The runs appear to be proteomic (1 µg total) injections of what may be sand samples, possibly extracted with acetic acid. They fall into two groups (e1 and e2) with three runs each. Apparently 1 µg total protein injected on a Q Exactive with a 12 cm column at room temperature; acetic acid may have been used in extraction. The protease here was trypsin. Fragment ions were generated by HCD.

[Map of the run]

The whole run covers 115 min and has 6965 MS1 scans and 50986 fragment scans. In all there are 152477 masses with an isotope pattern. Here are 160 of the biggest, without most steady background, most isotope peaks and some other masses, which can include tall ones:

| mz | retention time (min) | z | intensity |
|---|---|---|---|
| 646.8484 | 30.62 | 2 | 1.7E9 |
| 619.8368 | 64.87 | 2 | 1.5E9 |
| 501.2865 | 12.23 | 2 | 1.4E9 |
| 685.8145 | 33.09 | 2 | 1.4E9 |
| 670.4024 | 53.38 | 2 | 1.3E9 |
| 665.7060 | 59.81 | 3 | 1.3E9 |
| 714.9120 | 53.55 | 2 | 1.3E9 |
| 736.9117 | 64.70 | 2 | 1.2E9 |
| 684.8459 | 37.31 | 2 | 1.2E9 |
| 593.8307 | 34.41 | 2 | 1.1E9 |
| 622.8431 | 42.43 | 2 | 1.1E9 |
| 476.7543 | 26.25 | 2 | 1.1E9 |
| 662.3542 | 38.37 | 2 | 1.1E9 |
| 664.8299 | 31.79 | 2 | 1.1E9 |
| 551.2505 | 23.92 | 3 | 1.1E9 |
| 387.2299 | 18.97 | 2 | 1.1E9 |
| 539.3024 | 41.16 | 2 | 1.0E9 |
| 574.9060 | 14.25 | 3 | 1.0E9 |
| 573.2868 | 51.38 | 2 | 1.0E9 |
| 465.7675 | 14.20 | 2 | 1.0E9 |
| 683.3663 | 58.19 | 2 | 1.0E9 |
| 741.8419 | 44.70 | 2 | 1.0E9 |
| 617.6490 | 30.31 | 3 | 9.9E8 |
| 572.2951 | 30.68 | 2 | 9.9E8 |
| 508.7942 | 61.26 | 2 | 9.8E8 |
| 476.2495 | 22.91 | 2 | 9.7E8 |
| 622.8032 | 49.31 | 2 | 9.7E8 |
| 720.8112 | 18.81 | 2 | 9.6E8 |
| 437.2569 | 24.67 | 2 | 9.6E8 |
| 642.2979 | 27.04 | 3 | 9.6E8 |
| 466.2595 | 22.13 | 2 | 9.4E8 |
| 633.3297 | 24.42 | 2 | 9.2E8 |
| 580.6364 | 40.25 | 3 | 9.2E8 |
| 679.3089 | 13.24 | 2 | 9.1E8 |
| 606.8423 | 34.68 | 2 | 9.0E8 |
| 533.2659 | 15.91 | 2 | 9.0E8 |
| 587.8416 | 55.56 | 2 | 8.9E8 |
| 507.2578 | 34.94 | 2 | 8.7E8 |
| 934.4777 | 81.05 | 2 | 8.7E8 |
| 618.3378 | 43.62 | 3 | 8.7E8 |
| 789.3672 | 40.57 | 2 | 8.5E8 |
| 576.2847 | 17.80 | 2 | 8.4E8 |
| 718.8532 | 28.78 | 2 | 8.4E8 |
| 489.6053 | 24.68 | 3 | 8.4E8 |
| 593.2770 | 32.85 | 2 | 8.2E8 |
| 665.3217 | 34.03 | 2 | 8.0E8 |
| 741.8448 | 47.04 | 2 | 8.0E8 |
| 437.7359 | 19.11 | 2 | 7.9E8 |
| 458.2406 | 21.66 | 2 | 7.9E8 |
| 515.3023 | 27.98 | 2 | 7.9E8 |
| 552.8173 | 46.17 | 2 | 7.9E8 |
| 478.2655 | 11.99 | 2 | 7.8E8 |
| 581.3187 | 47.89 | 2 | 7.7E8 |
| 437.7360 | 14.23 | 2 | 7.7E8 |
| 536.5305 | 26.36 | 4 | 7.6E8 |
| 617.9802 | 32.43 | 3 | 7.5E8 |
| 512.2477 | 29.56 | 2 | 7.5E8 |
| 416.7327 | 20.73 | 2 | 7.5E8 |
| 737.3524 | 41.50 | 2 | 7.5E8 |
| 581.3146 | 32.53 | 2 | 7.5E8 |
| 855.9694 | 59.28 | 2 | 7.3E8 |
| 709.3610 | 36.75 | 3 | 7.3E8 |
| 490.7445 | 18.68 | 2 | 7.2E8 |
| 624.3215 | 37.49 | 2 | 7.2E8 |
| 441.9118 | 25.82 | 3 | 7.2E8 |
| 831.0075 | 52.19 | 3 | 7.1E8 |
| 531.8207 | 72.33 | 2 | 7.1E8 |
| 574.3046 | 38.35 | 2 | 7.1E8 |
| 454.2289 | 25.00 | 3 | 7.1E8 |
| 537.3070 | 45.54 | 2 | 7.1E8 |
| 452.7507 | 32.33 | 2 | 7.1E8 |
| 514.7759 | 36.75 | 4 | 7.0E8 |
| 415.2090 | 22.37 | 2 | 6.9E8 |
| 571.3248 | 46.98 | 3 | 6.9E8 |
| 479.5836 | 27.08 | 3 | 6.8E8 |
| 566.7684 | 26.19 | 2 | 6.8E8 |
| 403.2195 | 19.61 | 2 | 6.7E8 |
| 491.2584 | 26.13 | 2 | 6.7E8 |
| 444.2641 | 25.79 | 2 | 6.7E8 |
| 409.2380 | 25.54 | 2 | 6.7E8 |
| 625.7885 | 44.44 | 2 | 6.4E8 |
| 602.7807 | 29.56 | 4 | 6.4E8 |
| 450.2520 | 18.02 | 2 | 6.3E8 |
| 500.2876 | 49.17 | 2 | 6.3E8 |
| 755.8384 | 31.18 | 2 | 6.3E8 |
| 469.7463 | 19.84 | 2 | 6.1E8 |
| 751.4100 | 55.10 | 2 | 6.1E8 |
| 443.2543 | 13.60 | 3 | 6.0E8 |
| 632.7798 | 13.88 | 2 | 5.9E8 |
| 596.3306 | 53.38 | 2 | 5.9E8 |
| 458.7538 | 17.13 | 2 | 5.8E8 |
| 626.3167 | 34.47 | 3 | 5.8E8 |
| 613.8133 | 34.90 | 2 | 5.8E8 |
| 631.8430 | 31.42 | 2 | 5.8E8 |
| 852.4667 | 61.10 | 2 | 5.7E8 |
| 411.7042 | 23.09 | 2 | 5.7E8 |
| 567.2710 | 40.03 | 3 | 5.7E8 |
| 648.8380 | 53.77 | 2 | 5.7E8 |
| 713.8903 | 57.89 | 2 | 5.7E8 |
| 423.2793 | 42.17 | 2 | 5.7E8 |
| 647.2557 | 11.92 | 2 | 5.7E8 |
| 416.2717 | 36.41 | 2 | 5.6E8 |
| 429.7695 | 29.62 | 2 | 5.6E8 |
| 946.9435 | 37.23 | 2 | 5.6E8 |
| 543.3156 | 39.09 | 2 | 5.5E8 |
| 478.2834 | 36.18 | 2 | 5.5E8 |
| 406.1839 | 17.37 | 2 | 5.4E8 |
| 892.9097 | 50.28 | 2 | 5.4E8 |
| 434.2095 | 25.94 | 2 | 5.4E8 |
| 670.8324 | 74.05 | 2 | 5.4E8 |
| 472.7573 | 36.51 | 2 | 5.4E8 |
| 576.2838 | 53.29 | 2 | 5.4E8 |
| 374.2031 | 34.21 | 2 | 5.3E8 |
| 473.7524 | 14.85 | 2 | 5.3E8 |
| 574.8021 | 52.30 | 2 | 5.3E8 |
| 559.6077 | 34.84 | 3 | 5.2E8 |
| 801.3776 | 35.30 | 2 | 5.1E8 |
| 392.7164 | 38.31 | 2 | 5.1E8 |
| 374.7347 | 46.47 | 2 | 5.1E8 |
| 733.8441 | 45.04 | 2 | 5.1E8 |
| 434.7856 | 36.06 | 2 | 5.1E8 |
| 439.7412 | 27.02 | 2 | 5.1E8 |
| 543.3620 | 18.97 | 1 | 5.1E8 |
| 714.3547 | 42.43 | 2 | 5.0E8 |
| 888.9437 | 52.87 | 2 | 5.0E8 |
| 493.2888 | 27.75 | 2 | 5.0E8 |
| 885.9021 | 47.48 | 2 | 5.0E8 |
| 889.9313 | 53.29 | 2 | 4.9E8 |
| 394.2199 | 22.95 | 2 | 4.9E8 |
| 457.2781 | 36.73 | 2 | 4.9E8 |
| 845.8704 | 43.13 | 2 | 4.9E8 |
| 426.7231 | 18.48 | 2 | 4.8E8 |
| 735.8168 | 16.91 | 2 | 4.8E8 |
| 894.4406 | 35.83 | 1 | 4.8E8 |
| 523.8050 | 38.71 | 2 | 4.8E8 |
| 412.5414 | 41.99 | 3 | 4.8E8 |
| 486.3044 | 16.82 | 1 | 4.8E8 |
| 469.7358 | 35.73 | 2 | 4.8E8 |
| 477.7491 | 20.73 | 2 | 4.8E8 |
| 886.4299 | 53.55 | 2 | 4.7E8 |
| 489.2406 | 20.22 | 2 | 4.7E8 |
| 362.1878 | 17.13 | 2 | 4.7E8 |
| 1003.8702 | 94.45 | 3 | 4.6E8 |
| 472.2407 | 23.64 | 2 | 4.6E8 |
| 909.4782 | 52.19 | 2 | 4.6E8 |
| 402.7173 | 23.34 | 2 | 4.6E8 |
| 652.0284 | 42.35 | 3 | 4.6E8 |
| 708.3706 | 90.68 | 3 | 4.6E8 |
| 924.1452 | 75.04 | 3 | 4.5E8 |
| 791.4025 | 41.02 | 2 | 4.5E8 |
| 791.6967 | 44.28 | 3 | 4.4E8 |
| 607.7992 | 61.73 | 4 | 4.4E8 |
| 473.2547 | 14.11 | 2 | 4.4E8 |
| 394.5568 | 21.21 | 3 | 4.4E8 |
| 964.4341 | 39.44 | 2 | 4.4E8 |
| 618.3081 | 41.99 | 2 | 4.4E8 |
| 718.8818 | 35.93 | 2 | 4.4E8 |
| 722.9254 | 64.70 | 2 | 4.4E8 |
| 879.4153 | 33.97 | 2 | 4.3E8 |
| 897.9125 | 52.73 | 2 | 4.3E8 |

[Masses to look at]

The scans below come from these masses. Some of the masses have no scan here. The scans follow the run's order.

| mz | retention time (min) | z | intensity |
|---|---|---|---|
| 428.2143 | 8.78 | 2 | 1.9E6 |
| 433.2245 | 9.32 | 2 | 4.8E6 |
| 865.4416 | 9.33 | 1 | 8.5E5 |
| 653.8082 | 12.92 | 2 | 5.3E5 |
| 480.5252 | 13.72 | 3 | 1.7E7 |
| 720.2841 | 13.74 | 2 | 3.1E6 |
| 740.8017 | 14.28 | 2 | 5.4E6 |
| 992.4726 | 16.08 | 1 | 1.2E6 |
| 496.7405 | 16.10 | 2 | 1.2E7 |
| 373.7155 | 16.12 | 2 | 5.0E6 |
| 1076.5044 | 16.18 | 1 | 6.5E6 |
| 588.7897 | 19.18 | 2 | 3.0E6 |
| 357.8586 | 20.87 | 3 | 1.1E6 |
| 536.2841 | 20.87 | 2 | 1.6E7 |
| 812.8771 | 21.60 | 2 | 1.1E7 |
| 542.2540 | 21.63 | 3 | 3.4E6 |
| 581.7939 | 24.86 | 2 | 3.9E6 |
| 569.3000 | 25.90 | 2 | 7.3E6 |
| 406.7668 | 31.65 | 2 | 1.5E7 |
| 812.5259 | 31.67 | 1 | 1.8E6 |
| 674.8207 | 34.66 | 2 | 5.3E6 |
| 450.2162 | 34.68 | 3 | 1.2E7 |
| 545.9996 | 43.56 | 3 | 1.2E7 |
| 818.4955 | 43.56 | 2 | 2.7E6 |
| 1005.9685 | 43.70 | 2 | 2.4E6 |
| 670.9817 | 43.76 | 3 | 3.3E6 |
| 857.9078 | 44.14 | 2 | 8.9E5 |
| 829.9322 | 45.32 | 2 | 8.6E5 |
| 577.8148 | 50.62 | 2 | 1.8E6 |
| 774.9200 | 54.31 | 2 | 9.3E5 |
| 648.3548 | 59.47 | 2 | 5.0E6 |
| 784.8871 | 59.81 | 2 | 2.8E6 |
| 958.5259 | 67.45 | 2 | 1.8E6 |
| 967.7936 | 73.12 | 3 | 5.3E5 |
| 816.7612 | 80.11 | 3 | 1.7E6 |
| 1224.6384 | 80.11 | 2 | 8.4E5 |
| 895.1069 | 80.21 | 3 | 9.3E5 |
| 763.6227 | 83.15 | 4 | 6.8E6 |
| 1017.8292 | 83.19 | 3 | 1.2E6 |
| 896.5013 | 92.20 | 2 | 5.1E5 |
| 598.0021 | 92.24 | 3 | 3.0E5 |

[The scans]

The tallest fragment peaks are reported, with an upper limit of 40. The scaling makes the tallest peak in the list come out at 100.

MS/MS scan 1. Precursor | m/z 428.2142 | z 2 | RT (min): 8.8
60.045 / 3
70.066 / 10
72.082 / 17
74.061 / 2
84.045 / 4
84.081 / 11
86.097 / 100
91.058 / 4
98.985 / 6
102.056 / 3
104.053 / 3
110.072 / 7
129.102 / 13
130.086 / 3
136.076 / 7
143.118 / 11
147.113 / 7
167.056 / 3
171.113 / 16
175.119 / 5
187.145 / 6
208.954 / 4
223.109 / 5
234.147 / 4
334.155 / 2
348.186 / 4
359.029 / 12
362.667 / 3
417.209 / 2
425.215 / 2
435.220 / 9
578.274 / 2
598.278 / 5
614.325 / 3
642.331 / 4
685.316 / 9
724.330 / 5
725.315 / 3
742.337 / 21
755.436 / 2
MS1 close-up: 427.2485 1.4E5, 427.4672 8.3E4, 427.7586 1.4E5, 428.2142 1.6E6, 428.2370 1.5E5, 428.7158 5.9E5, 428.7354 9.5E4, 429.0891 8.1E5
Candidates, best first:
- LGSYSNSK (almost certain)
Interpreted peaks:
y1: 147.113
y2: 234.147
y3: 348.186
y4: 435.220
y5: 598.278
y6: 685.316
y7: 742.337
b2: 171.113
y1-18: 129.102
y1-17: 130.086
y4-18: 417.209
y6-18^2+: 334.155
y7-18: 724.330
y7-17: 725.315
y7-18^2+: 362.667
a2: 143.118
S immonium: 60.045
K-17 immonium: 84.081
L/I immonium: 86.097
Y immonium: 136.076

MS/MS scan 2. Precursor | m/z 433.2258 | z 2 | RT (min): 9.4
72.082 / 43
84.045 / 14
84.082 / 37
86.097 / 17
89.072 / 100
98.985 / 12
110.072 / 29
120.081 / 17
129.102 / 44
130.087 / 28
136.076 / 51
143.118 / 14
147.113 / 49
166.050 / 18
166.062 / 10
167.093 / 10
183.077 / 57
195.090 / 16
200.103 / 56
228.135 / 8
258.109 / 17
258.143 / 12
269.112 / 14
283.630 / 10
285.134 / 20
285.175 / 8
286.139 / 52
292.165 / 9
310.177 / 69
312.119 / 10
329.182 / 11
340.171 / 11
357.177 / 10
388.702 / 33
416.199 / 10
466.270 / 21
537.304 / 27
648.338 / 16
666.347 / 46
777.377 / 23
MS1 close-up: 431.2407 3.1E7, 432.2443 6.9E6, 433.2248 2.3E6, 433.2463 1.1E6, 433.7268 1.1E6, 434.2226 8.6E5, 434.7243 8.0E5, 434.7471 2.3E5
Candidates, best first:
- AQEAGVYK (almost certain)
Interpreted peaks:
y1: 147.113
y2: 310.177
y4: 466.270
y5: 537.304
y6: 666.347
b2: 200.103
y1-18: 129.102
y1-17: 130.087
y2-18: 292.165
y6-18: 648.338
y7-17: 777.377
y7-18^2+: 388.702
b2-17: 183.077
b3-17: 312.119
int AGV: 228.135
int QE: 258.109
int EAGV: 357.177
V immonium: 72.082
E-18 immonium: 84.045
K-17 immonium: 84.082
Y immonium: 136.076

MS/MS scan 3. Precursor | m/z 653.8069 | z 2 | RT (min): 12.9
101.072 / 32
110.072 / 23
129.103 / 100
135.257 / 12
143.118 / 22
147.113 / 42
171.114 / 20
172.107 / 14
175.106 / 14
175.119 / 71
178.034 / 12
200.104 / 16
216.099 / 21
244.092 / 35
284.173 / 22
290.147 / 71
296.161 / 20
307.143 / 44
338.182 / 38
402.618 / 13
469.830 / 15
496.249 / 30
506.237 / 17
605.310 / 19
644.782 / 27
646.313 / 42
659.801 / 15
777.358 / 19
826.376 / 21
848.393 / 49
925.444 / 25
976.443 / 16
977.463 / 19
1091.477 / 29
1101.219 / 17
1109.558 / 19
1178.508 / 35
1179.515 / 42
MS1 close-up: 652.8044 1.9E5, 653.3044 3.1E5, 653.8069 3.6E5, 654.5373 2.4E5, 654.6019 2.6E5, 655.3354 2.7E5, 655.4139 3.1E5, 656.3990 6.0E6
Candidates, best first:
- KSDQAMLQDDR (almost certain)
Interpreted peaks:
y1: 175.119
y2: 290.147
y5: 646.313
y6: 777.358
y7: 848.393
y8: 976.443
y9: 1091.477
y10: 1178.508
Q immonium: 101.072
y10 M+1: 1179.515

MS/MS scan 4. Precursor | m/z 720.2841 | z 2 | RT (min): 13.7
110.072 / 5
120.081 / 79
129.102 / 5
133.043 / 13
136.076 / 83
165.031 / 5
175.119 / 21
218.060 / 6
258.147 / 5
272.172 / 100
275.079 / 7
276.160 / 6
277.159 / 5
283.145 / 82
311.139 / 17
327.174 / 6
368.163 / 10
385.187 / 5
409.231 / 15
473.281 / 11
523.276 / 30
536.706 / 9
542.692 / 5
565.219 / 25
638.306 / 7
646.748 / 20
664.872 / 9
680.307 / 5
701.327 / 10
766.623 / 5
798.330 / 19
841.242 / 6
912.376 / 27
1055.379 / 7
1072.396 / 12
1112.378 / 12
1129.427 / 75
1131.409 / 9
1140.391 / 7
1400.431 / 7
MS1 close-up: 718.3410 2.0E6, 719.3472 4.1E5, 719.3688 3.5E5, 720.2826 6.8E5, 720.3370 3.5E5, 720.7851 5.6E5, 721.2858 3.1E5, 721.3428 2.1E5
Candidates, best first:
- FYGC[+57.0215]NC[+57.0215]DNHPR (almost certain)
Interpreted peaks:
y1: 175.119
y2: 272.172
y3: 409.231
y4: 523.276
y5: 638.306
y6: 798.330
y7: 912.376
y8: 1072.396
y8^2+: 536.706
y9: 1129.427
y9^2+: 565.219
y10^2+: 646.748
b2: 311.139
b3: 368.163
y8-17: 1055.379
a2: 283.145
int GC[+57.0215]: 218.060
int C[+57.0215]N: 275.079
H immonium: 110.072
F immonium: 120.081
C(cam) immonium: 133.043
Y immonium: 136.076

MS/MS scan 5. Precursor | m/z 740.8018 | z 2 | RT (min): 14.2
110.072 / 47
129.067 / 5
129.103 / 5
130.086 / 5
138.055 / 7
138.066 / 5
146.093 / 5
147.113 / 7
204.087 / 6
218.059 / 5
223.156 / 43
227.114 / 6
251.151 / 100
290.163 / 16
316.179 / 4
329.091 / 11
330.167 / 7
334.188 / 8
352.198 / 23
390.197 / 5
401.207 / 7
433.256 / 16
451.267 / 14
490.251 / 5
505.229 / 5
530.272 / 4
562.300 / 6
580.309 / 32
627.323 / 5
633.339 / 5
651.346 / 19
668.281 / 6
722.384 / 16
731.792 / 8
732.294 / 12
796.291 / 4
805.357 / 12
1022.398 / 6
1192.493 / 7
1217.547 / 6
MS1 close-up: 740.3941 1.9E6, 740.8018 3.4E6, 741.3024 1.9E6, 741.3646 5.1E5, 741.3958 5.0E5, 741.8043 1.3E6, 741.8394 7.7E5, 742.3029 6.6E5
Candidates, best first:
- QC[+57.0215]GLC[+57.0215]GHYDNEK (almost certain)
Interpreted peaks:
y1: 147.113
y3: 390.197
y4: 505.229
y5: 668.281
y6: 805.357
y8: 1022.398
y10: 1192.493
y1-18: 129.103
y1-17: 130.086
b3-17: 329.091
b7-17: 796.291
parent-18^2+: 731.792
parent-17^2+: 732.294
H immonium: 110.072

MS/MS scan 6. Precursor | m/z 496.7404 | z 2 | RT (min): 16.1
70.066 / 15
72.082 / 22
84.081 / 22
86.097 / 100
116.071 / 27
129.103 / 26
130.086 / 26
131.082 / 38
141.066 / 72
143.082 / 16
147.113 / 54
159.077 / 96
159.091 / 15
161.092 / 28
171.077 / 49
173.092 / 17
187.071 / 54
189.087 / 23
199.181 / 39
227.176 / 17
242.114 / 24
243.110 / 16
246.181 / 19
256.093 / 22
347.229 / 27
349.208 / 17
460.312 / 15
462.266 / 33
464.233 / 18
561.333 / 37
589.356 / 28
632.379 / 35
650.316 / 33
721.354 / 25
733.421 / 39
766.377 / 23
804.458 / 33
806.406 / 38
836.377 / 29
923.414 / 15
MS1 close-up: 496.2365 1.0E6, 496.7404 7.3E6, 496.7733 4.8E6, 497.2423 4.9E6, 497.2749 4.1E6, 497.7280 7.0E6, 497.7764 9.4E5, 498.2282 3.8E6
Candidates, best first:
- ADGC[+57.0215]ELTVK (almost certain)
Interpreted peaks:
y1: 147.113
y2: 246.181
y3: 347.229
y4: 460.312
y5: 589.356
y7: 806.406
b2: 187.071
y1-18: 129.103
y1-17: 130.086
a2: 159.077
V immonium: 72.082
K-17 immonium: 84.081
L/I immonium: 86.097

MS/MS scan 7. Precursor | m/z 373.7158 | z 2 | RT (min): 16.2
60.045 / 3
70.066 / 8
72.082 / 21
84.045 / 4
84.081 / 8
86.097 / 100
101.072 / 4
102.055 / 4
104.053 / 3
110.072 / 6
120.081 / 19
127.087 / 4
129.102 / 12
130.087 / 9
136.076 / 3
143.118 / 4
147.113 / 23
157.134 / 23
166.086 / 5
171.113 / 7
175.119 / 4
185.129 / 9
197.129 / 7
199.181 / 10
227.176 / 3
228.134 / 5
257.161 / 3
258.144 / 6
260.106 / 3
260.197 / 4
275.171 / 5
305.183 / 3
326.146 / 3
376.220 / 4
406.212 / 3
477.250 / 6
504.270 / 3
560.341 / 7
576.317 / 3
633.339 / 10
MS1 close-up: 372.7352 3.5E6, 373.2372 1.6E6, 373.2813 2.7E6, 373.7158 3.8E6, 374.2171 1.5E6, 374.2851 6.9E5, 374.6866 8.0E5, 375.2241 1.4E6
Candidates, best first:
- LGVAMQK (almost certain)
Interpreted peaks:
y1: 147.113
y2: 275.171
y3: 406.212
y4: 477.250
y5: 576.317
y6: 633.339
b2: 171.113
y1-18: 129.102
y1-17: 130.087
y2-18: 257.161
y2-17: 258.144
a2: 143.118
int GVA: 228.134
int MQ: 260.106
V immonium: 72.082
Q-17 immonium: 84.045
K-17 immonium: 84.081
L/I immonium: 86.097
Q immonium: 101.072
M immonium: 104.053

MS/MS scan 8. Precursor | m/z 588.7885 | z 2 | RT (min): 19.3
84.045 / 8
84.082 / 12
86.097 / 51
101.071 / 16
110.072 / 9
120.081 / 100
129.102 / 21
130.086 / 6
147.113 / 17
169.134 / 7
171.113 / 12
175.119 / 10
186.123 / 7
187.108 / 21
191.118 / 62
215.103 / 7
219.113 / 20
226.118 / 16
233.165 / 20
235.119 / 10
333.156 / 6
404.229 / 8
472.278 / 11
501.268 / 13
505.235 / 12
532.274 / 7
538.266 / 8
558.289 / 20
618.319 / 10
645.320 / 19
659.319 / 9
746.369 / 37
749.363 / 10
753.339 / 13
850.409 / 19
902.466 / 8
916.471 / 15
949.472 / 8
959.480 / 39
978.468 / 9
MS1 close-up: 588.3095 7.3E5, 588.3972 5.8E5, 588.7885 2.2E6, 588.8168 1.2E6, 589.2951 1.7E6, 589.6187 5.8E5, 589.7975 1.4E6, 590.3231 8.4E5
Candidates, best first:
- TPQTMISNER (almost certain)
Interpreted peaks:
y1: 175.119
y4: 505.235
y5: 618.319
y6: 749.363
y7: 850.409
y8: 978.468
y9^2+: 538.266
a2: 171.113
E-18 immonium: 84.045
L/I immonium: 86.097
Q immonium: 101.071

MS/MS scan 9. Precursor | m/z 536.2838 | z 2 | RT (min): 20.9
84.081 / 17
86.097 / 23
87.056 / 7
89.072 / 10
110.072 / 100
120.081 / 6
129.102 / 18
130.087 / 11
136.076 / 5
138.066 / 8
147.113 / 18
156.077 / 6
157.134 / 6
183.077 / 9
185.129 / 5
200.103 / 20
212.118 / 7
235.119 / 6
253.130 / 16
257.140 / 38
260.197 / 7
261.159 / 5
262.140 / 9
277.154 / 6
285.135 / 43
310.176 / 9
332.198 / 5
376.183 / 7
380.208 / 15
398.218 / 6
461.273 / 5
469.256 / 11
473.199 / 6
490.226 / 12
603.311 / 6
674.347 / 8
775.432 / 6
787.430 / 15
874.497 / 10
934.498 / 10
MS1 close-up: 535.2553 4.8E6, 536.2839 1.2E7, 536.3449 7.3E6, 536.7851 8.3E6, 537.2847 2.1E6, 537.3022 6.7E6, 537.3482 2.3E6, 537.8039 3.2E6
Candidates, best first:
- HFLAINNDK (almost certain)
Interpreted peaks:
y1: 147.113
y2: 262.140
y3: 376.183
y4: 490.226
y5: 603.311
y6: 674.347
y7: 787.430
y8: 934.498
b2: 285.135
b3: 398.218
b4: 469.256
y1-18: 129.102
y1-17: 130.087
y4-17: 473.199
b3-18: 380.208
a2: 257.140
int LA-28: 157.134
int LA: 185.129
int FL: 261.159
int FLA: 332.198
K-17 immonium: 84.081
L/I immonium: 86.097
N immonium: 87.056
H immonium: 110.072
F immonium: 120.081

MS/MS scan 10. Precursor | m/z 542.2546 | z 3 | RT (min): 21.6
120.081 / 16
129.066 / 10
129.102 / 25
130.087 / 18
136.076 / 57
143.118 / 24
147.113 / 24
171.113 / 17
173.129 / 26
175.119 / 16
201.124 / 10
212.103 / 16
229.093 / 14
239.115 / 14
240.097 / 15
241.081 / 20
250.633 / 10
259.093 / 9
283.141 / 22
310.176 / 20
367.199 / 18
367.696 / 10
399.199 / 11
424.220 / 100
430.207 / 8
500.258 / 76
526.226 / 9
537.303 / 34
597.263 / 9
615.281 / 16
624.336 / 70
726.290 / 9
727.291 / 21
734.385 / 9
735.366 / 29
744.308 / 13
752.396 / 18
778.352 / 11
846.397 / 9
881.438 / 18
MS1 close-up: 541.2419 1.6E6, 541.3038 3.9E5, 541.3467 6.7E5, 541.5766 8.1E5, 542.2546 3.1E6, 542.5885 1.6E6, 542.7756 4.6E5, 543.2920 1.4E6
Candidates, best first:
- VANNSEEEQSIGGYK (almost certain)
Interpreted peaks:
y1: 147.113
y2: 310.176
y3: 367.199
y4: 424.220
y5: 537.303
y6: 624.336
y7: 752.396
y8: 881.438
b2: 171.113
b4: 399.199
y1-18: 129.102
y1-17: 130.087
y7-18: 734.385
y7-17: 735.366
y7-18^2+: 367.696
b6-18: 597.263
b7-17: 727.291
a2: 143.118
int SI-28: 173.129
int SI: 201.124
int NN: 229.093
int EE-18: 241.081
int EE: 259.093
Y immonium: 136.076
Looks chimeric with: THSEAMSVYDPNGGR, 3+, precursor 540.91. Ions: y1 175.119, b2 239.115, y5 500.258, b5 526.226, y6 615.281, y7 778.352

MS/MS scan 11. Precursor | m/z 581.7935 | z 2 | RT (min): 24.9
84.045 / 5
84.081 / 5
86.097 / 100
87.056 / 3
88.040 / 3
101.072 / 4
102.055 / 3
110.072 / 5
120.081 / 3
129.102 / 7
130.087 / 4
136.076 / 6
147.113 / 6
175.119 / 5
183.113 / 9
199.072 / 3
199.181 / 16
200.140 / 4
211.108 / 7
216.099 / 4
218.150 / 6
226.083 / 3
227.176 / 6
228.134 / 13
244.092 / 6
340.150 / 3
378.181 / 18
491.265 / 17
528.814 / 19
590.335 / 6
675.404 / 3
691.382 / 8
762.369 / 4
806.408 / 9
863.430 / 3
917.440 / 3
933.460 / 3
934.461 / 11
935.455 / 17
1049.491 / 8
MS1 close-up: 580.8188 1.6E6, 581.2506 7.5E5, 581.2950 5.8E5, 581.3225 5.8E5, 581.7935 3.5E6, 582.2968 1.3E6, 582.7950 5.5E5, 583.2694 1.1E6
Candidates, best first:
- INEDTVIC[+57.0215]AK (almost certain)
Interpreted peaks:
y1: 147.113
y2: 218.150
y3: 378.181
y4: 491.265
y5: 590.335
y6: 691.382
y7: 806.408
y8: 935.455
y9: 1049.491
b2: 228.134
y1-18: 129.102
y1-17: 130.087
y8-18: 917.440
b2-17: 211.108
b3-17: 340.150
a2: 200.140
int NE-28: 216.099
int NE-18: 226.083
int NE: 244.092
E-18 immonium: 84.045
K-17 immonium: 84.081
L/I immonium: 86.097
N immonium: 87.056
D immonium: 88.040
E immonium: 102.055

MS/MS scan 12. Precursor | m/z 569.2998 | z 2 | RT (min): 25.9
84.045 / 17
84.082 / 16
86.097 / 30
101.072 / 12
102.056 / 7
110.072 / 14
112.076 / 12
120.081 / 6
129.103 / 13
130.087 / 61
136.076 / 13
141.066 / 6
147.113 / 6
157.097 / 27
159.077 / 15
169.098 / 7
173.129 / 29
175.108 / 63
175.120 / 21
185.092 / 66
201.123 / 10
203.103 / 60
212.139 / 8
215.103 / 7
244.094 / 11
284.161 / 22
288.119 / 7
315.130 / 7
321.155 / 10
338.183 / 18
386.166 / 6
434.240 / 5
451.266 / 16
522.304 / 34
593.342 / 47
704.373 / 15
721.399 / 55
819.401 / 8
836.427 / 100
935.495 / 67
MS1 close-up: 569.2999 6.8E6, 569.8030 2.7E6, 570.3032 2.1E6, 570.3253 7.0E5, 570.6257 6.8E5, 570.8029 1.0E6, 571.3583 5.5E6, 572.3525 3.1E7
Candidates, best first:
- TTVDQAALYR (almost certain)
Interpreted peaks:
y1: 175.120
y2: 338.183
y3: 451.266
y4: 522.304
y5: 593.342
y6: 721.399
y7: 836.427
y8: 935.495
b2: 203.103
y2-17: 321.155
y3-17: 434.240
y6-17: 704.373
y7-17: 819.401
b2-18: 185.092
b3-18: 284.161
a2: 175.108
int TV-28: 173.129
int TV: 201.123
int VD: 215.103
int DQ: 244.094
int DQA: 315.130
int DQAA: 386.166
Q-17 immonium: 84.045
L/I immonium: 86.097
Q immonium: 101.072
Y immonium: 136.076

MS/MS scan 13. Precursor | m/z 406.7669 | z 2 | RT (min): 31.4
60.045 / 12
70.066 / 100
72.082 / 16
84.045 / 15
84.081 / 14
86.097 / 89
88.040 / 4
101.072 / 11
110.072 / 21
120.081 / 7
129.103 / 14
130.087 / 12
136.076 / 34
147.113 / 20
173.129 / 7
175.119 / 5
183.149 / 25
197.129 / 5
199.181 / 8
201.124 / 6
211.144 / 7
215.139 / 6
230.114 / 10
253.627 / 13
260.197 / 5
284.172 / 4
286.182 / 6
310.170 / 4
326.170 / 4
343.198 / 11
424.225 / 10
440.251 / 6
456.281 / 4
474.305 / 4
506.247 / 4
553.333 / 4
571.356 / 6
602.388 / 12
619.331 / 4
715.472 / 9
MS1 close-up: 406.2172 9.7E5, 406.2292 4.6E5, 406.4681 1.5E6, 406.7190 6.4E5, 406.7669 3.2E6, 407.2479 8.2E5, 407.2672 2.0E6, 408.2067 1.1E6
Candidates, best first:
- PLTQLIK (highly likely)
Interpreted peaks:
y1: 147.113
y2: 260.197
y5: 602.388
y6: 715.472
b2: 211.144
b4: 440.251
b5: 553.333
y1-18: 129.103
y1-17: 130.087
a2: 183.149
int LT-18: 197.129
int LT: 215.139
int TQ: 230.114
int LTQ: 343.198
int LTQL: 456.281
P immonium: 70.066
Q-17 immonium: 84.045
K-17 immonium: 84.081
L/I immonium: 86.097
Q immonium: 101.072

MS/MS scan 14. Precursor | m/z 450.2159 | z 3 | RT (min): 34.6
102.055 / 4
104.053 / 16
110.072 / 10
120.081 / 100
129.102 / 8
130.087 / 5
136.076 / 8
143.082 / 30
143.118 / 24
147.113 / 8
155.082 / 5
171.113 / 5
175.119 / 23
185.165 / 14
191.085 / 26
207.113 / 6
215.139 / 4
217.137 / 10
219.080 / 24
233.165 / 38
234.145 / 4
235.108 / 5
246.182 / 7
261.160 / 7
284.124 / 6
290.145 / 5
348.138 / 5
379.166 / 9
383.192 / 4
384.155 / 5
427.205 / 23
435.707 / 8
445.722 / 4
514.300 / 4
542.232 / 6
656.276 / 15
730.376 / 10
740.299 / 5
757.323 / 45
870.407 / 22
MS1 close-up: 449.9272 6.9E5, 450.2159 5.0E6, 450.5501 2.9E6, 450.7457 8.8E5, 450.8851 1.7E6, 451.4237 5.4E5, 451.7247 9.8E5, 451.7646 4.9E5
Candidates, best first:
- LFSMITNDHDR (almost certain)
Interpreted peaks:
y1: 175.119
y2: 290.145
y3: 427.205
y4: 542.232
y5: 656.276
y6: 757.323
y6^2+: 379.166
y7: 870.407
y7^2+: 435.707
b2: 261.160
y6-17: 740.299
a2: 233.165
int SM-28: 191.085
int FS-28: 207.113
int IT: 215.139
int SM: 219.080
int FS: 235.108
M immonium: 104.053
H immonium: 110.072
F immonium: 120.081

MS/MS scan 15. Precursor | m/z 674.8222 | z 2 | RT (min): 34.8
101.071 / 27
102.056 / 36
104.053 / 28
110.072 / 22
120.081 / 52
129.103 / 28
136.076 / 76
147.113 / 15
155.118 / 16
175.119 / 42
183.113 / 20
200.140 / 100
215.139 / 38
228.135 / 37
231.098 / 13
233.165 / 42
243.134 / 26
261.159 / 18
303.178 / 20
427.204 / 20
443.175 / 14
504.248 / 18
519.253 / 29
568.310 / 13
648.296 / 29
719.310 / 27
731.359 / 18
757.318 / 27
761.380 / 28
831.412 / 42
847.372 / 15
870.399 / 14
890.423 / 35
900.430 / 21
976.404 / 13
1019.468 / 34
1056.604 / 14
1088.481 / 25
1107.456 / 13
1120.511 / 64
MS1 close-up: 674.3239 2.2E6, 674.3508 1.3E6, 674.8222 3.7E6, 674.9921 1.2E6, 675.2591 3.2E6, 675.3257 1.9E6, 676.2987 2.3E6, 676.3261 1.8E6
Candidates, best first:
- NLTEELESEQR selected as M+1 (highly likely)
- LFSMITNDHDR (less likely)
Another sequence also explains some of the peaks.
Interpreted peaks, taking the likeliest candidate:
y1: 175.119
y2: 303.178
y4: 519.253
y5: 648.296
y6: 761.380
y7: 890.423
y8: 1019.468
y9: 1120.511
b2: 228.135
a2: 200.140
Q immonium: 101.071
E immonium: 102.056

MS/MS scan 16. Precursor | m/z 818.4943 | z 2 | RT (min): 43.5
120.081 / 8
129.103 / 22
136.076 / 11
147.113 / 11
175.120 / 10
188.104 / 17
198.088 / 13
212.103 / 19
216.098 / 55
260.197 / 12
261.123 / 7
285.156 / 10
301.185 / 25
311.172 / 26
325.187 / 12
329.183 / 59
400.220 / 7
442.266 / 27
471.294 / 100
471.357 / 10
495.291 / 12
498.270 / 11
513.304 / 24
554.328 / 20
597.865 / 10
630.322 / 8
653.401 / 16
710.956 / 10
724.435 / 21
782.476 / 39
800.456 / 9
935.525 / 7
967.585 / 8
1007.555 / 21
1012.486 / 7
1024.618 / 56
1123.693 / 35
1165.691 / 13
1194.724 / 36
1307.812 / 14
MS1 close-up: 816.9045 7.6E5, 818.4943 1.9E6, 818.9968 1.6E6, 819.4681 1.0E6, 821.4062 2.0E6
Candidates, best first:
- NTLIAVGGKPTIPNIK (almost certain)
Interpreted peaks:
y1: 147.113
y2: 260.197
y4: 471.294
y7: 782.476
y10: 1024.618
y11: 1123.693
y12: 1194.724
y12^2+: 597.865
y13: 1307.812
y14^2+: 710.956
b2: 216.098
b3: 329.183
b4: 442.266
b5: 513.304
b12: 1165.691
y1-18: 129.103
b2-18: 198.088
b3-18: 311.172
b5-18: 495.291
a2: 188.104
a3: 301.185
int PN: 212.103
int AVGG: 285.156
int IPN: 325.187

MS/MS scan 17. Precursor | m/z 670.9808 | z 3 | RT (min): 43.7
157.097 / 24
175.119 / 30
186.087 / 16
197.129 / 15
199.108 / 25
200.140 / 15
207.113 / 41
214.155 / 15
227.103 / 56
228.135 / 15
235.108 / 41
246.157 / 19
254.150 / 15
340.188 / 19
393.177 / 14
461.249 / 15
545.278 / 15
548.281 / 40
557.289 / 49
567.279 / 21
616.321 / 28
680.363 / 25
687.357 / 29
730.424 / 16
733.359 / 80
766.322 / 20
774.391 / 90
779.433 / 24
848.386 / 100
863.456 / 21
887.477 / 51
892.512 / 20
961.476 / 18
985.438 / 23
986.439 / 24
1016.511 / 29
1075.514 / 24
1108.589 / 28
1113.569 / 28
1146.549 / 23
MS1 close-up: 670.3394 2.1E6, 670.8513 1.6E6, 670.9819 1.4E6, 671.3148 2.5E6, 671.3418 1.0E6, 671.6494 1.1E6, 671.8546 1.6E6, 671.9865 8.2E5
Candidates, best first:
- AC[+57.0215]STAAGFVANIDGQSTNAR (almost certain)
Interpreted peaks:
y1: 175.119
y2: 246.157
y4: 461.249
y5: 548.281
y7: 733.359
y8: 848.386
y9: 961.476
y10: 1075.514
y11: 1146.549
b8: 766.322

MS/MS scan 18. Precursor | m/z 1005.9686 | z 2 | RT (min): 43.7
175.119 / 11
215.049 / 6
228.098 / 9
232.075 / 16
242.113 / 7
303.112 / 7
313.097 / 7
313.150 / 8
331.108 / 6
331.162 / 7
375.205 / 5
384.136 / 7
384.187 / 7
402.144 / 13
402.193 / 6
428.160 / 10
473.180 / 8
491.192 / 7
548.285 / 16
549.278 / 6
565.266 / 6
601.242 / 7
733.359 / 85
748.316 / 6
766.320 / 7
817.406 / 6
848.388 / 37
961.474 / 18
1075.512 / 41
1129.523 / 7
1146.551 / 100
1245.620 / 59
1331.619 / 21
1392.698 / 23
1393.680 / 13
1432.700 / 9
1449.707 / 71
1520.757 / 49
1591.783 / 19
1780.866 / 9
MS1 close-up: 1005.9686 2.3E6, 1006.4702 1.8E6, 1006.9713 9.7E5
Same neutral mass as scan 17, at another charge and at about the same time. Shared peaks include that scan's b8, y1, y5, y7, y8, y9, y10 and y11.
Candidates, best first:
- AC[+57.0215]STAAGFVANIDGQSTNAR (almost certain)
Interpreted peaks:
y1: 175.119
y5: 548.285
y7: 733.359
y8: 848.388
y9: 961.474
y10: 1075.512
y11: 1146.551
y12: 1245.620
y13: 1392.698
y14: 1449.707
y15: 1520.757
y16: 1591.783
b2: 232.075
b5: 491.192
b8: 766.320
y11-17: 1129.523
y11-17^2+: 565.266
b4-18: 402.144
b5-18: 473.180
b7-18: 601.242
b8-18: 748.316
int STAA: 331.162
int AGFV: 375.205

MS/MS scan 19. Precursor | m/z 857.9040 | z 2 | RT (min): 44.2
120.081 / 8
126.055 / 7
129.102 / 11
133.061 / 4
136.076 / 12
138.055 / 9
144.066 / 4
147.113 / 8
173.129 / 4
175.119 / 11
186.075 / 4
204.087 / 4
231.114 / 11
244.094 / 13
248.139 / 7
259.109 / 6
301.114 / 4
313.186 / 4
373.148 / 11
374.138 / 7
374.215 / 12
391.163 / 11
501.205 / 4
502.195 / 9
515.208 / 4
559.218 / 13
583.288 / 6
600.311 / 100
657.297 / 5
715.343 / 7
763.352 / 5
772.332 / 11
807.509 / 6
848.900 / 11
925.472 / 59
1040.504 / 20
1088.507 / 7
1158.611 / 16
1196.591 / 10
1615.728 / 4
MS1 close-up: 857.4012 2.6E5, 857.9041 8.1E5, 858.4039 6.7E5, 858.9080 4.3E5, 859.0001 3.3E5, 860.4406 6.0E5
Candidates, best first:
- QFDQGVDPLDPEAQR (almost certain)
Interpreted peaks:
y1: 175.119
y3: 374.215
y5: 600.311
y6: 715.343
y8: 925.472
y9: 1040.504
y11: 1196.591
b3: 391.163
y5-17: 583.288
b2-17: 259.109
b3-18: 373.148
b3-17: 374.138
b4-18: 501.205
b4-17: 502.195
b5-17: 559.218
b6-18: 657.297
b7-18: 772.332
a2: 248.139
parent-18^2+: 848.900
int DQ: 244.094
int DQG: 301.114
F immonium: 120.081

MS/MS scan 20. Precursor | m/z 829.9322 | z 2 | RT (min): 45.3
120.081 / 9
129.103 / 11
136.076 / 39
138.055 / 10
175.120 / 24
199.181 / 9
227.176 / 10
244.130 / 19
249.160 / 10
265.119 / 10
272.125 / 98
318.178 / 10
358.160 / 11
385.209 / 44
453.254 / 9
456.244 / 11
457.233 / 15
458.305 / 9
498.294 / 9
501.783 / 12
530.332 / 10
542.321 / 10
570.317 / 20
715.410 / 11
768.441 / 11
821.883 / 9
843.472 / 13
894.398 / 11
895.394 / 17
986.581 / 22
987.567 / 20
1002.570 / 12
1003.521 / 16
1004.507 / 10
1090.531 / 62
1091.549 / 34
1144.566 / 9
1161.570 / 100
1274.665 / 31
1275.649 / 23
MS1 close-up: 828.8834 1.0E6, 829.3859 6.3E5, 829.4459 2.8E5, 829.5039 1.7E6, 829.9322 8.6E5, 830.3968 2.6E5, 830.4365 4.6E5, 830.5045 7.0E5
Candidates, best first:
- DGVLIASC[+57.0215]QQEALVR (almost certain)
Interpreted peaks:
y1: 175.120
y4: 458.305
y6: 715.410
y7: 843.472
y9: 1090.531
y10: 1161.570
y11: 1274.665
b3: 272.125
b4: 385.209
b5: 498.294
y5-17: 570.317
a3: 244.130
int LI-28: 199.181
int LI: 227.176

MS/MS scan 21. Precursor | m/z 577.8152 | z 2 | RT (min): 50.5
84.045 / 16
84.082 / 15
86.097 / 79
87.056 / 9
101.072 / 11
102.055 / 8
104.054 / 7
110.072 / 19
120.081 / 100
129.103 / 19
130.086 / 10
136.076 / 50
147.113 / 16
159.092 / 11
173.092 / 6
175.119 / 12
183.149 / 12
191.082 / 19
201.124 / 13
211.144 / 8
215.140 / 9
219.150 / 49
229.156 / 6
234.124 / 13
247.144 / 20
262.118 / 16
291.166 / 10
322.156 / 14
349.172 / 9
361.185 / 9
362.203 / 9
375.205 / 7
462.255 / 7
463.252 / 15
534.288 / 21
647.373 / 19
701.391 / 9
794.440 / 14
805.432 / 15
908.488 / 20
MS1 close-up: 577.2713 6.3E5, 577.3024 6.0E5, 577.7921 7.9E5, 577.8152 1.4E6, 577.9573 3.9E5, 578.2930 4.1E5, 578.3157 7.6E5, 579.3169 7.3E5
Candidates, best first:
- VFNFLATAGSK (almost certain)
Interpreted peaks:
y1: 147.113
y3: 291.166
y4: 362.203
y5: 463.252
y6: 534.288
y7: 647.373
y8: 794.440
y9: 908.488
b2: 247.144
b3: 361.185
y1-18: 129.103
y1-17: 130.086
a2: 219.150
int AT: 173.092
int FN-28: 234.124
int FN: 262.118
int NFL: 375.205
K-17 immonium: 84.082
L/I immonium: 86.097
N immonium: 87.056
F immonium: 120.081

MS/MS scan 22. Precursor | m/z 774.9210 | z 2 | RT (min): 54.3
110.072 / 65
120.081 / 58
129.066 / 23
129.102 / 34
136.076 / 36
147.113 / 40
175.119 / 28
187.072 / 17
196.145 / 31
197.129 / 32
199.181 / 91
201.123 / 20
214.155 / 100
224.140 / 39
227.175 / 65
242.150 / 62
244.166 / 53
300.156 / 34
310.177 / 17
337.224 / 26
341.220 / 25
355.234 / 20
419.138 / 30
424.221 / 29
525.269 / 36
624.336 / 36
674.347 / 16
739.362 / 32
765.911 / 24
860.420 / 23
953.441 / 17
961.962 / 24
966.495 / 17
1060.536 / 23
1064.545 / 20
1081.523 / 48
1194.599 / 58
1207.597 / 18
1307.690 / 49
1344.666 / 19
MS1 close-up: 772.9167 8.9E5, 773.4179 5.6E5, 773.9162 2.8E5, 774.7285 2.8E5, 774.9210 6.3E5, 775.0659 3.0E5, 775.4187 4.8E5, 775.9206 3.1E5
Candidates, best first:
- QIIIDNLDVTGGYK (almost certain)
Interpreted peaks:
y1: 147.113
y2: 310.177
y4: 424.221
y5: 525.269
y6: 624.336
y7: 739.362
y9: 966.495
y10: 1081.523
y11: 1194.599
y12: 1307.690
b2: 242.150
b3: 355.234
y1-18: 129.102
b2-18: 224.140
b3-18: 337.224
a2: 214.155
parent-18^2+: 765.911
int II-28: 199.181
int VT: 201.123
int II: 227.175
Y immonium: 136.076

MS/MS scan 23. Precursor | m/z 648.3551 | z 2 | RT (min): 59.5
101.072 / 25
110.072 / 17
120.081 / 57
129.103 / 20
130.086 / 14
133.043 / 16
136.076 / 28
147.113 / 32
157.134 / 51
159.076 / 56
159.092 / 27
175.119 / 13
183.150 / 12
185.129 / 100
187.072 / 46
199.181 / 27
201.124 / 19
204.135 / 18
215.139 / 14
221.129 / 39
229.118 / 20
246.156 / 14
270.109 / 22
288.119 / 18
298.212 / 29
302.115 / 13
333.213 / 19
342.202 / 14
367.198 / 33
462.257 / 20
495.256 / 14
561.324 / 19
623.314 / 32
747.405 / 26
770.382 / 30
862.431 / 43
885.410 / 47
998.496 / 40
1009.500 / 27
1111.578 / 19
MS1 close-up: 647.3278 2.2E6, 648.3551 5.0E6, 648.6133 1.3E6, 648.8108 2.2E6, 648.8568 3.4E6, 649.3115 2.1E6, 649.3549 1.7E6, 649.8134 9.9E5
Candidates, best first:
- IAILDFGAQYGK (almost certain)
Interpreted peaks:
y1: 147.113
y2: 204.135
y3: 367.198
y4: 495.256
y6: 623.314
y7: 770.382
y8: 885.410
y9: 998.496
y10: 1111.578
b2: 185.129
b3: 298.212
y1-18: 129.103
y1-17: 130.086
a2: 157.134
int LD-28: 201.124
int LD: 229.118
int ILD: 342.202
Q immonium: 101.072
F immonium: 120.081
Y immonium: 136.076
Looks chimeric with: DATFDWVESVK, 2+, precursor 648.81. Ions: b2 187.072, b3 288.119, y3 333.213, y4 462.257, y5 561.324, y6 747.405, y7 862.431, y8 1009.500

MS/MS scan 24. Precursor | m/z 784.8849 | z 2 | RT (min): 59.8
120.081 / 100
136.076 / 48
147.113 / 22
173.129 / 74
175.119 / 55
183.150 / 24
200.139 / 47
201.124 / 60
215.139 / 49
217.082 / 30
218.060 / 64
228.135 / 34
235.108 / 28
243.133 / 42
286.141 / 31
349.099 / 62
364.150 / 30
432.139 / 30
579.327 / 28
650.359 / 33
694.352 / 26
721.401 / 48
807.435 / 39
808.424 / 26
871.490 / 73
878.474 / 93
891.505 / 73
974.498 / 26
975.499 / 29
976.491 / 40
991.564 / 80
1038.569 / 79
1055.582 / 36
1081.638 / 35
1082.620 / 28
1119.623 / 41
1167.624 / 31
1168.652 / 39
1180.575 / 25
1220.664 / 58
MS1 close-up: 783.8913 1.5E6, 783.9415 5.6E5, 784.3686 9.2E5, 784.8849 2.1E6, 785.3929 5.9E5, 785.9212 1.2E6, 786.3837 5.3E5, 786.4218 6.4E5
Candidates, best first:
- C[+57.0215]GMTQLALNYIER (highly likely)
Interpreted peaks:
y1: 175.119
y5: 694.352
y6: 807.435
y7: 878.474
y8: 991.564
y9: 1119.623
y10: 1220.664
b2: 218.060
b3: 349.099
b4-18: 432.139
Y immonium: 136.076

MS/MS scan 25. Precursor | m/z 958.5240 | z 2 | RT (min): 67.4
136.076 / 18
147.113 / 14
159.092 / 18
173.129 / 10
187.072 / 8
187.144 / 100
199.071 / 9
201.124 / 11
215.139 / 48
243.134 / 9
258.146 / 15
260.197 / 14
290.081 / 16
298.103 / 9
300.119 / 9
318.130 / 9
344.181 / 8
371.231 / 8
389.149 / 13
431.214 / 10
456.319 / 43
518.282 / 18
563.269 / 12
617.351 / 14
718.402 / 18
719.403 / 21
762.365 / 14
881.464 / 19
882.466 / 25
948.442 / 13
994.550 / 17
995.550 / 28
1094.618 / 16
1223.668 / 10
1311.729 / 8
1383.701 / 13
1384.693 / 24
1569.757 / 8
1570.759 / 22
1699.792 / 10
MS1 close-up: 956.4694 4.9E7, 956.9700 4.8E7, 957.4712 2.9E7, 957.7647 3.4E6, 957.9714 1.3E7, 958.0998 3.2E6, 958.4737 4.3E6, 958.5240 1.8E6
Candidates, best first:
- SIGAYIDNDGEIIVPLVK (highly likely)
Interpreted peaks:
y1: 147.113
y4: 456.319
y12: 1311.729
b2: 201.124
b3: 258.146
a2: 173.129
Y immonium: 136.076

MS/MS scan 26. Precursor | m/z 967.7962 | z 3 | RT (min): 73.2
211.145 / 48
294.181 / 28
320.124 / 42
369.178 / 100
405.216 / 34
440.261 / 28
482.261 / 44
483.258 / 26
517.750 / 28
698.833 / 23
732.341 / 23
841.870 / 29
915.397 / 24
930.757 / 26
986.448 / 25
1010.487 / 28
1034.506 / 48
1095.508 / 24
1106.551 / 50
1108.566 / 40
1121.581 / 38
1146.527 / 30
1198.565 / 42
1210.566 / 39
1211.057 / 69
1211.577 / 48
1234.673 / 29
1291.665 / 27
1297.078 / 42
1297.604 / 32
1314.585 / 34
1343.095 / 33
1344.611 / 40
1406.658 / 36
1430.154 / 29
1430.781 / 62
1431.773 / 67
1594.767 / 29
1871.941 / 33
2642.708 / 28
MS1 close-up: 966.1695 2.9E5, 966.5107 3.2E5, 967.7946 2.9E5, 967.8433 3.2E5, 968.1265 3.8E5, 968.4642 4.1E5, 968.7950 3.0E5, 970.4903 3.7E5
Candidates, best first:
- IPVGDPMFIEC[+57.0215]HVDANPTAEVEWFK (highly likely)
Interpreted peaks:
y2: 294.181
y9: 1106.551
y12: 1406.658
y20^2+: 1210.566
b2: 211.145
b5: 482.261
b12^2+: 698.833
b22^2+: 1211.577
int PVGD: 369.178

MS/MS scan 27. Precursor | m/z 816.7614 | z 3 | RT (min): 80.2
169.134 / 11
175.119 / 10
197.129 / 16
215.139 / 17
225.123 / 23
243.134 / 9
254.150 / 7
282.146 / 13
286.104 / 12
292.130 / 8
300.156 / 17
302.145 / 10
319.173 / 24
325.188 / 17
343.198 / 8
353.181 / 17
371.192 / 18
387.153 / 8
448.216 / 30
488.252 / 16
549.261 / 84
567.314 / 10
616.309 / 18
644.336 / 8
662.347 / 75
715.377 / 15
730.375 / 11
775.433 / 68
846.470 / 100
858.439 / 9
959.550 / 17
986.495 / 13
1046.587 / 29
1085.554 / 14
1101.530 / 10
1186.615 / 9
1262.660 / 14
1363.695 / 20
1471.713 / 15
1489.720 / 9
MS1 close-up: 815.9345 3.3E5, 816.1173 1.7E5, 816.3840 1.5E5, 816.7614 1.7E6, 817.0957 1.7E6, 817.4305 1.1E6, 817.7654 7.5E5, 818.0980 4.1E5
Candidates, best first:
- ELGAPVYQQVTSESIAILTESGR (almost certain)
Interpreted peaks:
y1: 175.119
y3: 319.173
y4: 448.216
y5: 549.261
y6: 662.347
y7: 775.433
y8: 846.470
y9: 959.550
y10: 1046.587
y12: 1262.660
b2: 243.134
b3: 300.156
b4: 371.192
b6: 567.314
b7: 730.375
b8: 858.439
b9: 986.495
b10: 1085.554
b11: 1186.615
b14: 1489.720
y3-17: 302.145
y6-18: 644.336
b2-18: 225.123
b3-18: 282.146
b4-18: 353.181
b14-18: 1471.713
a2: 215.139
a4: 343.198
int PV-28: 169.134
int PV: 197.129
int YQ: 292.130
int GAPV: 325.188
int PVYQ: 488.252
int PVYQQ: 616.309
int PVYQQV: 715.377

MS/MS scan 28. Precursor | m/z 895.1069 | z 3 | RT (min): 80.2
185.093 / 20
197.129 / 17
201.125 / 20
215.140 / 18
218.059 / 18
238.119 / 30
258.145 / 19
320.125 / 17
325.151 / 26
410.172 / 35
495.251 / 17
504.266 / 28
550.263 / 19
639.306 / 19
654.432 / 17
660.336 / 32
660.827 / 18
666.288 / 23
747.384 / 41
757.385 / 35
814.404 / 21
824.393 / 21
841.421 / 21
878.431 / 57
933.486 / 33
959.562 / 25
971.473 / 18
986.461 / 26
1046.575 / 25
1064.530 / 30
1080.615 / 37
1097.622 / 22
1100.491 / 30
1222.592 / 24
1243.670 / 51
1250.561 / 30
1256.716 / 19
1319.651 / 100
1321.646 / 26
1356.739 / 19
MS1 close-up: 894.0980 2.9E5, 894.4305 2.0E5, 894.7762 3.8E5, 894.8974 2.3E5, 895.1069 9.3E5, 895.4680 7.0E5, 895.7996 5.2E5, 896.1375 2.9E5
Candidates, best first:
- QGNLTAAGQFFDIPSASVMSLEEAAK selected as M+1 (more likely than not)
- QGN[+0.9840]LTAAGQFFDIPSASVMSLEEAAK (less likely)
Deamidation and a 13C precursor both add about 1 Da.
Interpreted peaks, taking the likeliest candidate:
y7: 747.384
y8: 878.431
y10: 1064.530
y12: 1222.592
y13: 1319.651
y13^2+: 660.336
b9: 841.421
b12: 1250.561
y2-17: 201.125
b7-17: 639.306
b9-17: 824.393
b10-17: 971.473
int ASV: 258.145
int FFD: 410.172

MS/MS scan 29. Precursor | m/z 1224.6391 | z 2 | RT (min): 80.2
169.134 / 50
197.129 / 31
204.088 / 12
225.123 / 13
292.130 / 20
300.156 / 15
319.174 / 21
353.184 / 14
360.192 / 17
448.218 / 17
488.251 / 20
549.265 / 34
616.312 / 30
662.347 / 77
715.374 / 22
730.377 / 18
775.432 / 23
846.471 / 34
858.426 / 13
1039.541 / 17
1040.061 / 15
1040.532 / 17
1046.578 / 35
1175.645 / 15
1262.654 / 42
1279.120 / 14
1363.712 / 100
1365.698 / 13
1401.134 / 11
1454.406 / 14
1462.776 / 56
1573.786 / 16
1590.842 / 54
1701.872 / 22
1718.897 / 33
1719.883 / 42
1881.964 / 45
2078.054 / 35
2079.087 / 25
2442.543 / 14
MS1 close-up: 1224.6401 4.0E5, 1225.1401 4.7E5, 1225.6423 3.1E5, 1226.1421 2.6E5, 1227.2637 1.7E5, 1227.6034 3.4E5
Same neutral mass as scan 27, in a different charge state and at about the same time. Recurring here: that scan's y3, y4, y5, y6, y7, y8, y10 and y12.
Candidates, best first:
- ELGAPVYQQVTSESIAILTESGR (almost certain)
Interpreted peaks:
y3: 319.174
y4: 448.218
y5: 549.265
y6: 662.347
y7: 775.432
y8: 846.471
y10: 1046.578
y11: 1175.645
y12: 1262.654
y13: 1363.712
y14: 1462.776
y15: 1590.842
y16: 1718.897
y17: 1881.964
y19: 2078.054
y19^2+: 1039.541
b3: 300.156
b7: 730.377
b8: 858.426
y15-17: 1573.786
y16-17: 1701.872
b2-18: 225.123
b4-18: 353.184
int PV-28: 169.134
int PV: 197.129
int YQ: 292.130
int PVY: 360.192
int PVYQ: 488.251
int PVYQQ: 616.312
int PVYQQV: 715.374

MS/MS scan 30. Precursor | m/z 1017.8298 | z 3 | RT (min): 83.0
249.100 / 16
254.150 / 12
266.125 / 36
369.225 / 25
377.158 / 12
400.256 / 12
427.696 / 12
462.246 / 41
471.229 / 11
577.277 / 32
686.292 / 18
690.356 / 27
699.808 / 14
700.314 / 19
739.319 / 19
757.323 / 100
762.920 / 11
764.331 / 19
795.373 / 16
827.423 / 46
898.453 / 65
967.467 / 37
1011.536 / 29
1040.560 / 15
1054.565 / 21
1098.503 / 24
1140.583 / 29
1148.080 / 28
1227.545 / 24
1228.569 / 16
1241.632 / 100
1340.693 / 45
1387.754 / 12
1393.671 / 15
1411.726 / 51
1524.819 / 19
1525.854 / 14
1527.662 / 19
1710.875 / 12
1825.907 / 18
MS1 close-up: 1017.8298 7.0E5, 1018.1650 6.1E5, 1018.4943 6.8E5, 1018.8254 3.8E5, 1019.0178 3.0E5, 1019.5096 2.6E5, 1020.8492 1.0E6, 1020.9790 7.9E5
Candidates, best first:
- HQEGSFAPLMENGELAVTEIAHIDTWR (almost certain)
Interpreted peaks:
y3: 462.246
y4: 577.277
y5: 690.356
y6: 827.423
y7: 898.453
y8: 1011.536
y9: 1140.583
y10: 1241.632
y11: 1340.693
y12: 1411.726
y13: 1524.819
y13^2+: 762.920
y15: 1710.875
y20^2+: 1148.080
y25^2+: 1393.671
b2: 266.125
b6: 686.292
b7: 757.323
b8^2+: 427.696
b9: 967.467
b10: 1098.503
b11: 1227.545
b13^2+: 699.808
b14: 1527.662
b14^2+: 764.331
b2-17: 249.100
b3-18: 377.158
b7-18: 739.319
int PLME: 471.229
b13^2+ M+1: 700.314

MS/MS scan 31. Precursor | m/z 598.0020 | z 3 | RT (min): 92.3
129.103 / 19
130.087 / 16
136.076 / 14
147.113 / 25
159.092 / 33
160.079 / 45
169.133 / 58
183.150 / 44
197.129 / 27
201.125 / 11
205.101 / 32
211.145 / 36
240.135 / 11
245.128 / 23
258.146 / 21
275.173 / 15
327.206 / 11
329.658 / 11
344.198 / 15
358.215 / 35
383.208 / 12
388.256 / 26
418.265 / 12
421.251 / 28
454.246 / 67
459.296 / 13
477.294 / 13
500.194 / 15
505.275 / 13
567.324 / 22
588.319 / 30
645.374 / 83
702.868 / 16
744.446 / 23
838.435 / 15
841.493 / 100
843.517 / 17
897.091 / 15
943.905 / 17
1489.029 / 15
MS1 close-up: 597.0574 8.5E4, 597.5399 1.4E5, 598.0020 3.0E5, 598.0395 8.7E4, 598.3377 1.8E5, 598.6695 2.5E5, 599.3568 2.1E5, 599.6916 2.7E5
Candidates, best first:
- MTPLFFTLPVWALQK (almost certain)
Interpreted peaks:
y1: 147.113
y2: 275.173
y3: 388.256
y4: 459.296
y5: 645.374
y6: 744.446
y7: 841.493
y7^2+: 421.251
y1-18: 129.103
y1-17: 130.087
y2-17: 258.146
a2: 205.101
int PLF: 358.215
int PVW: 383.208
int PVWA: 454.246
W immonium: 159.092

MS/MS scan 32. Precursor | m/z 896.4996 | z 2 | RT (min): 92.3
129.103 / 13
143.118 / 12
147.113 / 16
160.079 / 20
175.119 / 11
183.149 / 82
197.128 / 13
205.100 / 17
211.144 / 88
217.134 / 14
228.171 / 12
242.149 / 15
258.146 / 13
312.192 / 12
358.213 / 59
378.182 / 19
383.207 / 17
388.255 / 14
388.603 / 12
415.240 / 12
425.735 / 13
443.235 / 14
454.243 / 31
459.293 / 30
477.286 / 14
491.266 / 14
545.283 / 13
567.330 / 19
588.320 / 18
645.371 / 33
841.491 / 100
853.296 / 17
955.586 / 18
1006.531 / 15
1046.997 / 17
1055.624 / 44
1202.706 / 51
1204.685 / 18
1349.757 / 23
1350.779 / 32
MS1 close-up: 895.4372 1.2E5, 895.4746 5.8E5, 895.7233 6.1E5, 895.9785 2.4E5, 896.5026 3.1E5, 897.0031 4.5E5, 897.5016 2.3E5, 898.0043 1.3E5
Same neutral mass as scan 31, at another charge and at about the same time. Recurring here: that scan's y1, y3, y4, y5 and y7.
Candidates, best first:
- MTPLFFTLPVWALQK (almost certain)
Interpreted peaks:
y1: 147.113
y3: 388.255
y4: 459.293
y5: 645.371
y7: 841.491
y9: 1055.624
y10: 1202.706
y11: 1349.757
b4: 443.235
y1-18: 129.103
y2-17: 258.146
a2: 205.100
a4: 415.240
int TPL: 312.192
int PLF: 358.213
int PVW: 383.207
int PVWA: 454.243
int PVWAL: 567.330

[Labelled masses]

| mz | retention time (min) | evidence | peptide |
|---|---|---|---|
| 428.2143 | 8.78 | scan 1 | LGSYSNSK |
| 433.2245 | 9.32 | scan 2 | AQEAGVYK |
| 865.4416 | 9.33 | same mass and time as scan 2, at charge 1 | AQEAGVYK |
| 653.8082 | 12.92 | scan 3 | KSDQAMLQDDR |
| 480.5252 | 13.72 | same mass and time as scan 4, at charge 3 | FYGC[+57.0215]NC[+57.0215]DNHPR |
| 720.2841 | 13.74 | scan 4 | FYGC[+57.0215]NC[+57.0215]DNHPR |
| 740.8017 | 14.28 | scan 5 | QC[+57.0215]GLC[+57.0215]GHYDNEK |
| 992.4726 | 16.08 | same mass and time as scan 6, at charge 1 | ADGC[+57.0215]ELTVK |
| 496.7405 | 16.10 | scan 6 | ADGC[+57.0215]ELTVK |
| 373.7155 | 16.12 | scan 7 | LGVAMQK |
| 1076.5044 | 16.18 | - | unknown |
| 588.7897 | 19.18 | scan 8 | TPQTMISNER |
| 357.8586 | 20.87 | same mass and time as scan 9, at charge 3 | HFLAINNDK |
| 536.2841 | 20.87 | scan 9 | HFLAINNDK |
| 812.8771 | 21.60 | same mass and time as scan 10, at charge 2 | VANNSEEEQSIGGYK |
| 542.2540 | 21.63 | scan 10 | VANNSEEEQSIGGYK |
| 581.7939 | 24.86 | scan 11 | INEDTVIC[+57.0215]AK |
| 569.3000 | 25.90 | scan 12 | TTVDQAALYR |
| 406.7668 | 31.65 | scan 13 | PLTQLIK |
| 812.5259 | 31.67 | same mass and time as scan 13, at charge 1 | PLTQLIK |
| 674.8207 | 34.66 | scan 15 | NLTEELESEQR selected as M+1 |
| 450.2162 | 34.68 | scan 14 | LFSMITNDHDR |
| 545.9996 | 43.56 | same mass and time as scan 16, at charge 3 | NTLIAVGGKPTIPNIK |
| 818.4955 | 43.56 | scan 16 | NTLIAVGGKPTIPNIK |
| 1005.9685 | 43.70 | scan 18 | AC[+57.0215]STAAGFVANIDGQSTNAR |
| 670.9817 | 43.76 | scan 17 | AC[+57.0215]STAAGFVANIDGQSTNAR |
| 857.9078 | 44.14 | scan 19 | QFDQGVDPLDPEAQR |
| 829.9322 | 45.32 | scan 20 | DGVLIASC[+57.0215]QQEALVR |
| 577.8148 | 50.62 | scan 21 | VFNFLATAGSK |
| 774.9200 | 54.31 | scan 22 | QIIIDNLDVTGGYK |
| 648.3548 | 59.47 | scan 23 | IAILDFGAQYGK |
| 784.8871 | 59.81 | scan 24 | C[+57.0215]GMTQLALNYIER |
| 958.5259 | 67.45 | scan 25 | SIGAYIDNDGEIIVPLVK |
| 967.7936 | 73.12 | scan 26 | IPVGDPMFIEC[+57.0215]HVDANPTAEVEWFK |
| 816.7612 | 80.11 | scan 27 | ELGAPVYQQVTSESIAILTESGR |
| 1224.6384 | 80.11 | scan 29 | ELGAPVYQQVTSESIAILTESGR |
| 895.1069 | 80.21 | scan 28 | QGNLTAAGQFFDIPSASVMSLEEAAK selected as M+1 (uncertain) |
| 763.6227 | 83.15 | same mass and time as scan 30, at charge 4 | HQEGSFAPLMENGELAVTEIAHIDTWR |
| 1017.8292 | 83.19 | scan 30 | HQEGSFAPLMENGELAVTEIAHIDTWR |
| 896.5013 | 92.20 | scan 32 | MTPLFFTLPVWALQK |
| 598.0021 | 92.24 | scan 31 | MTPLFFTLPVWALQK |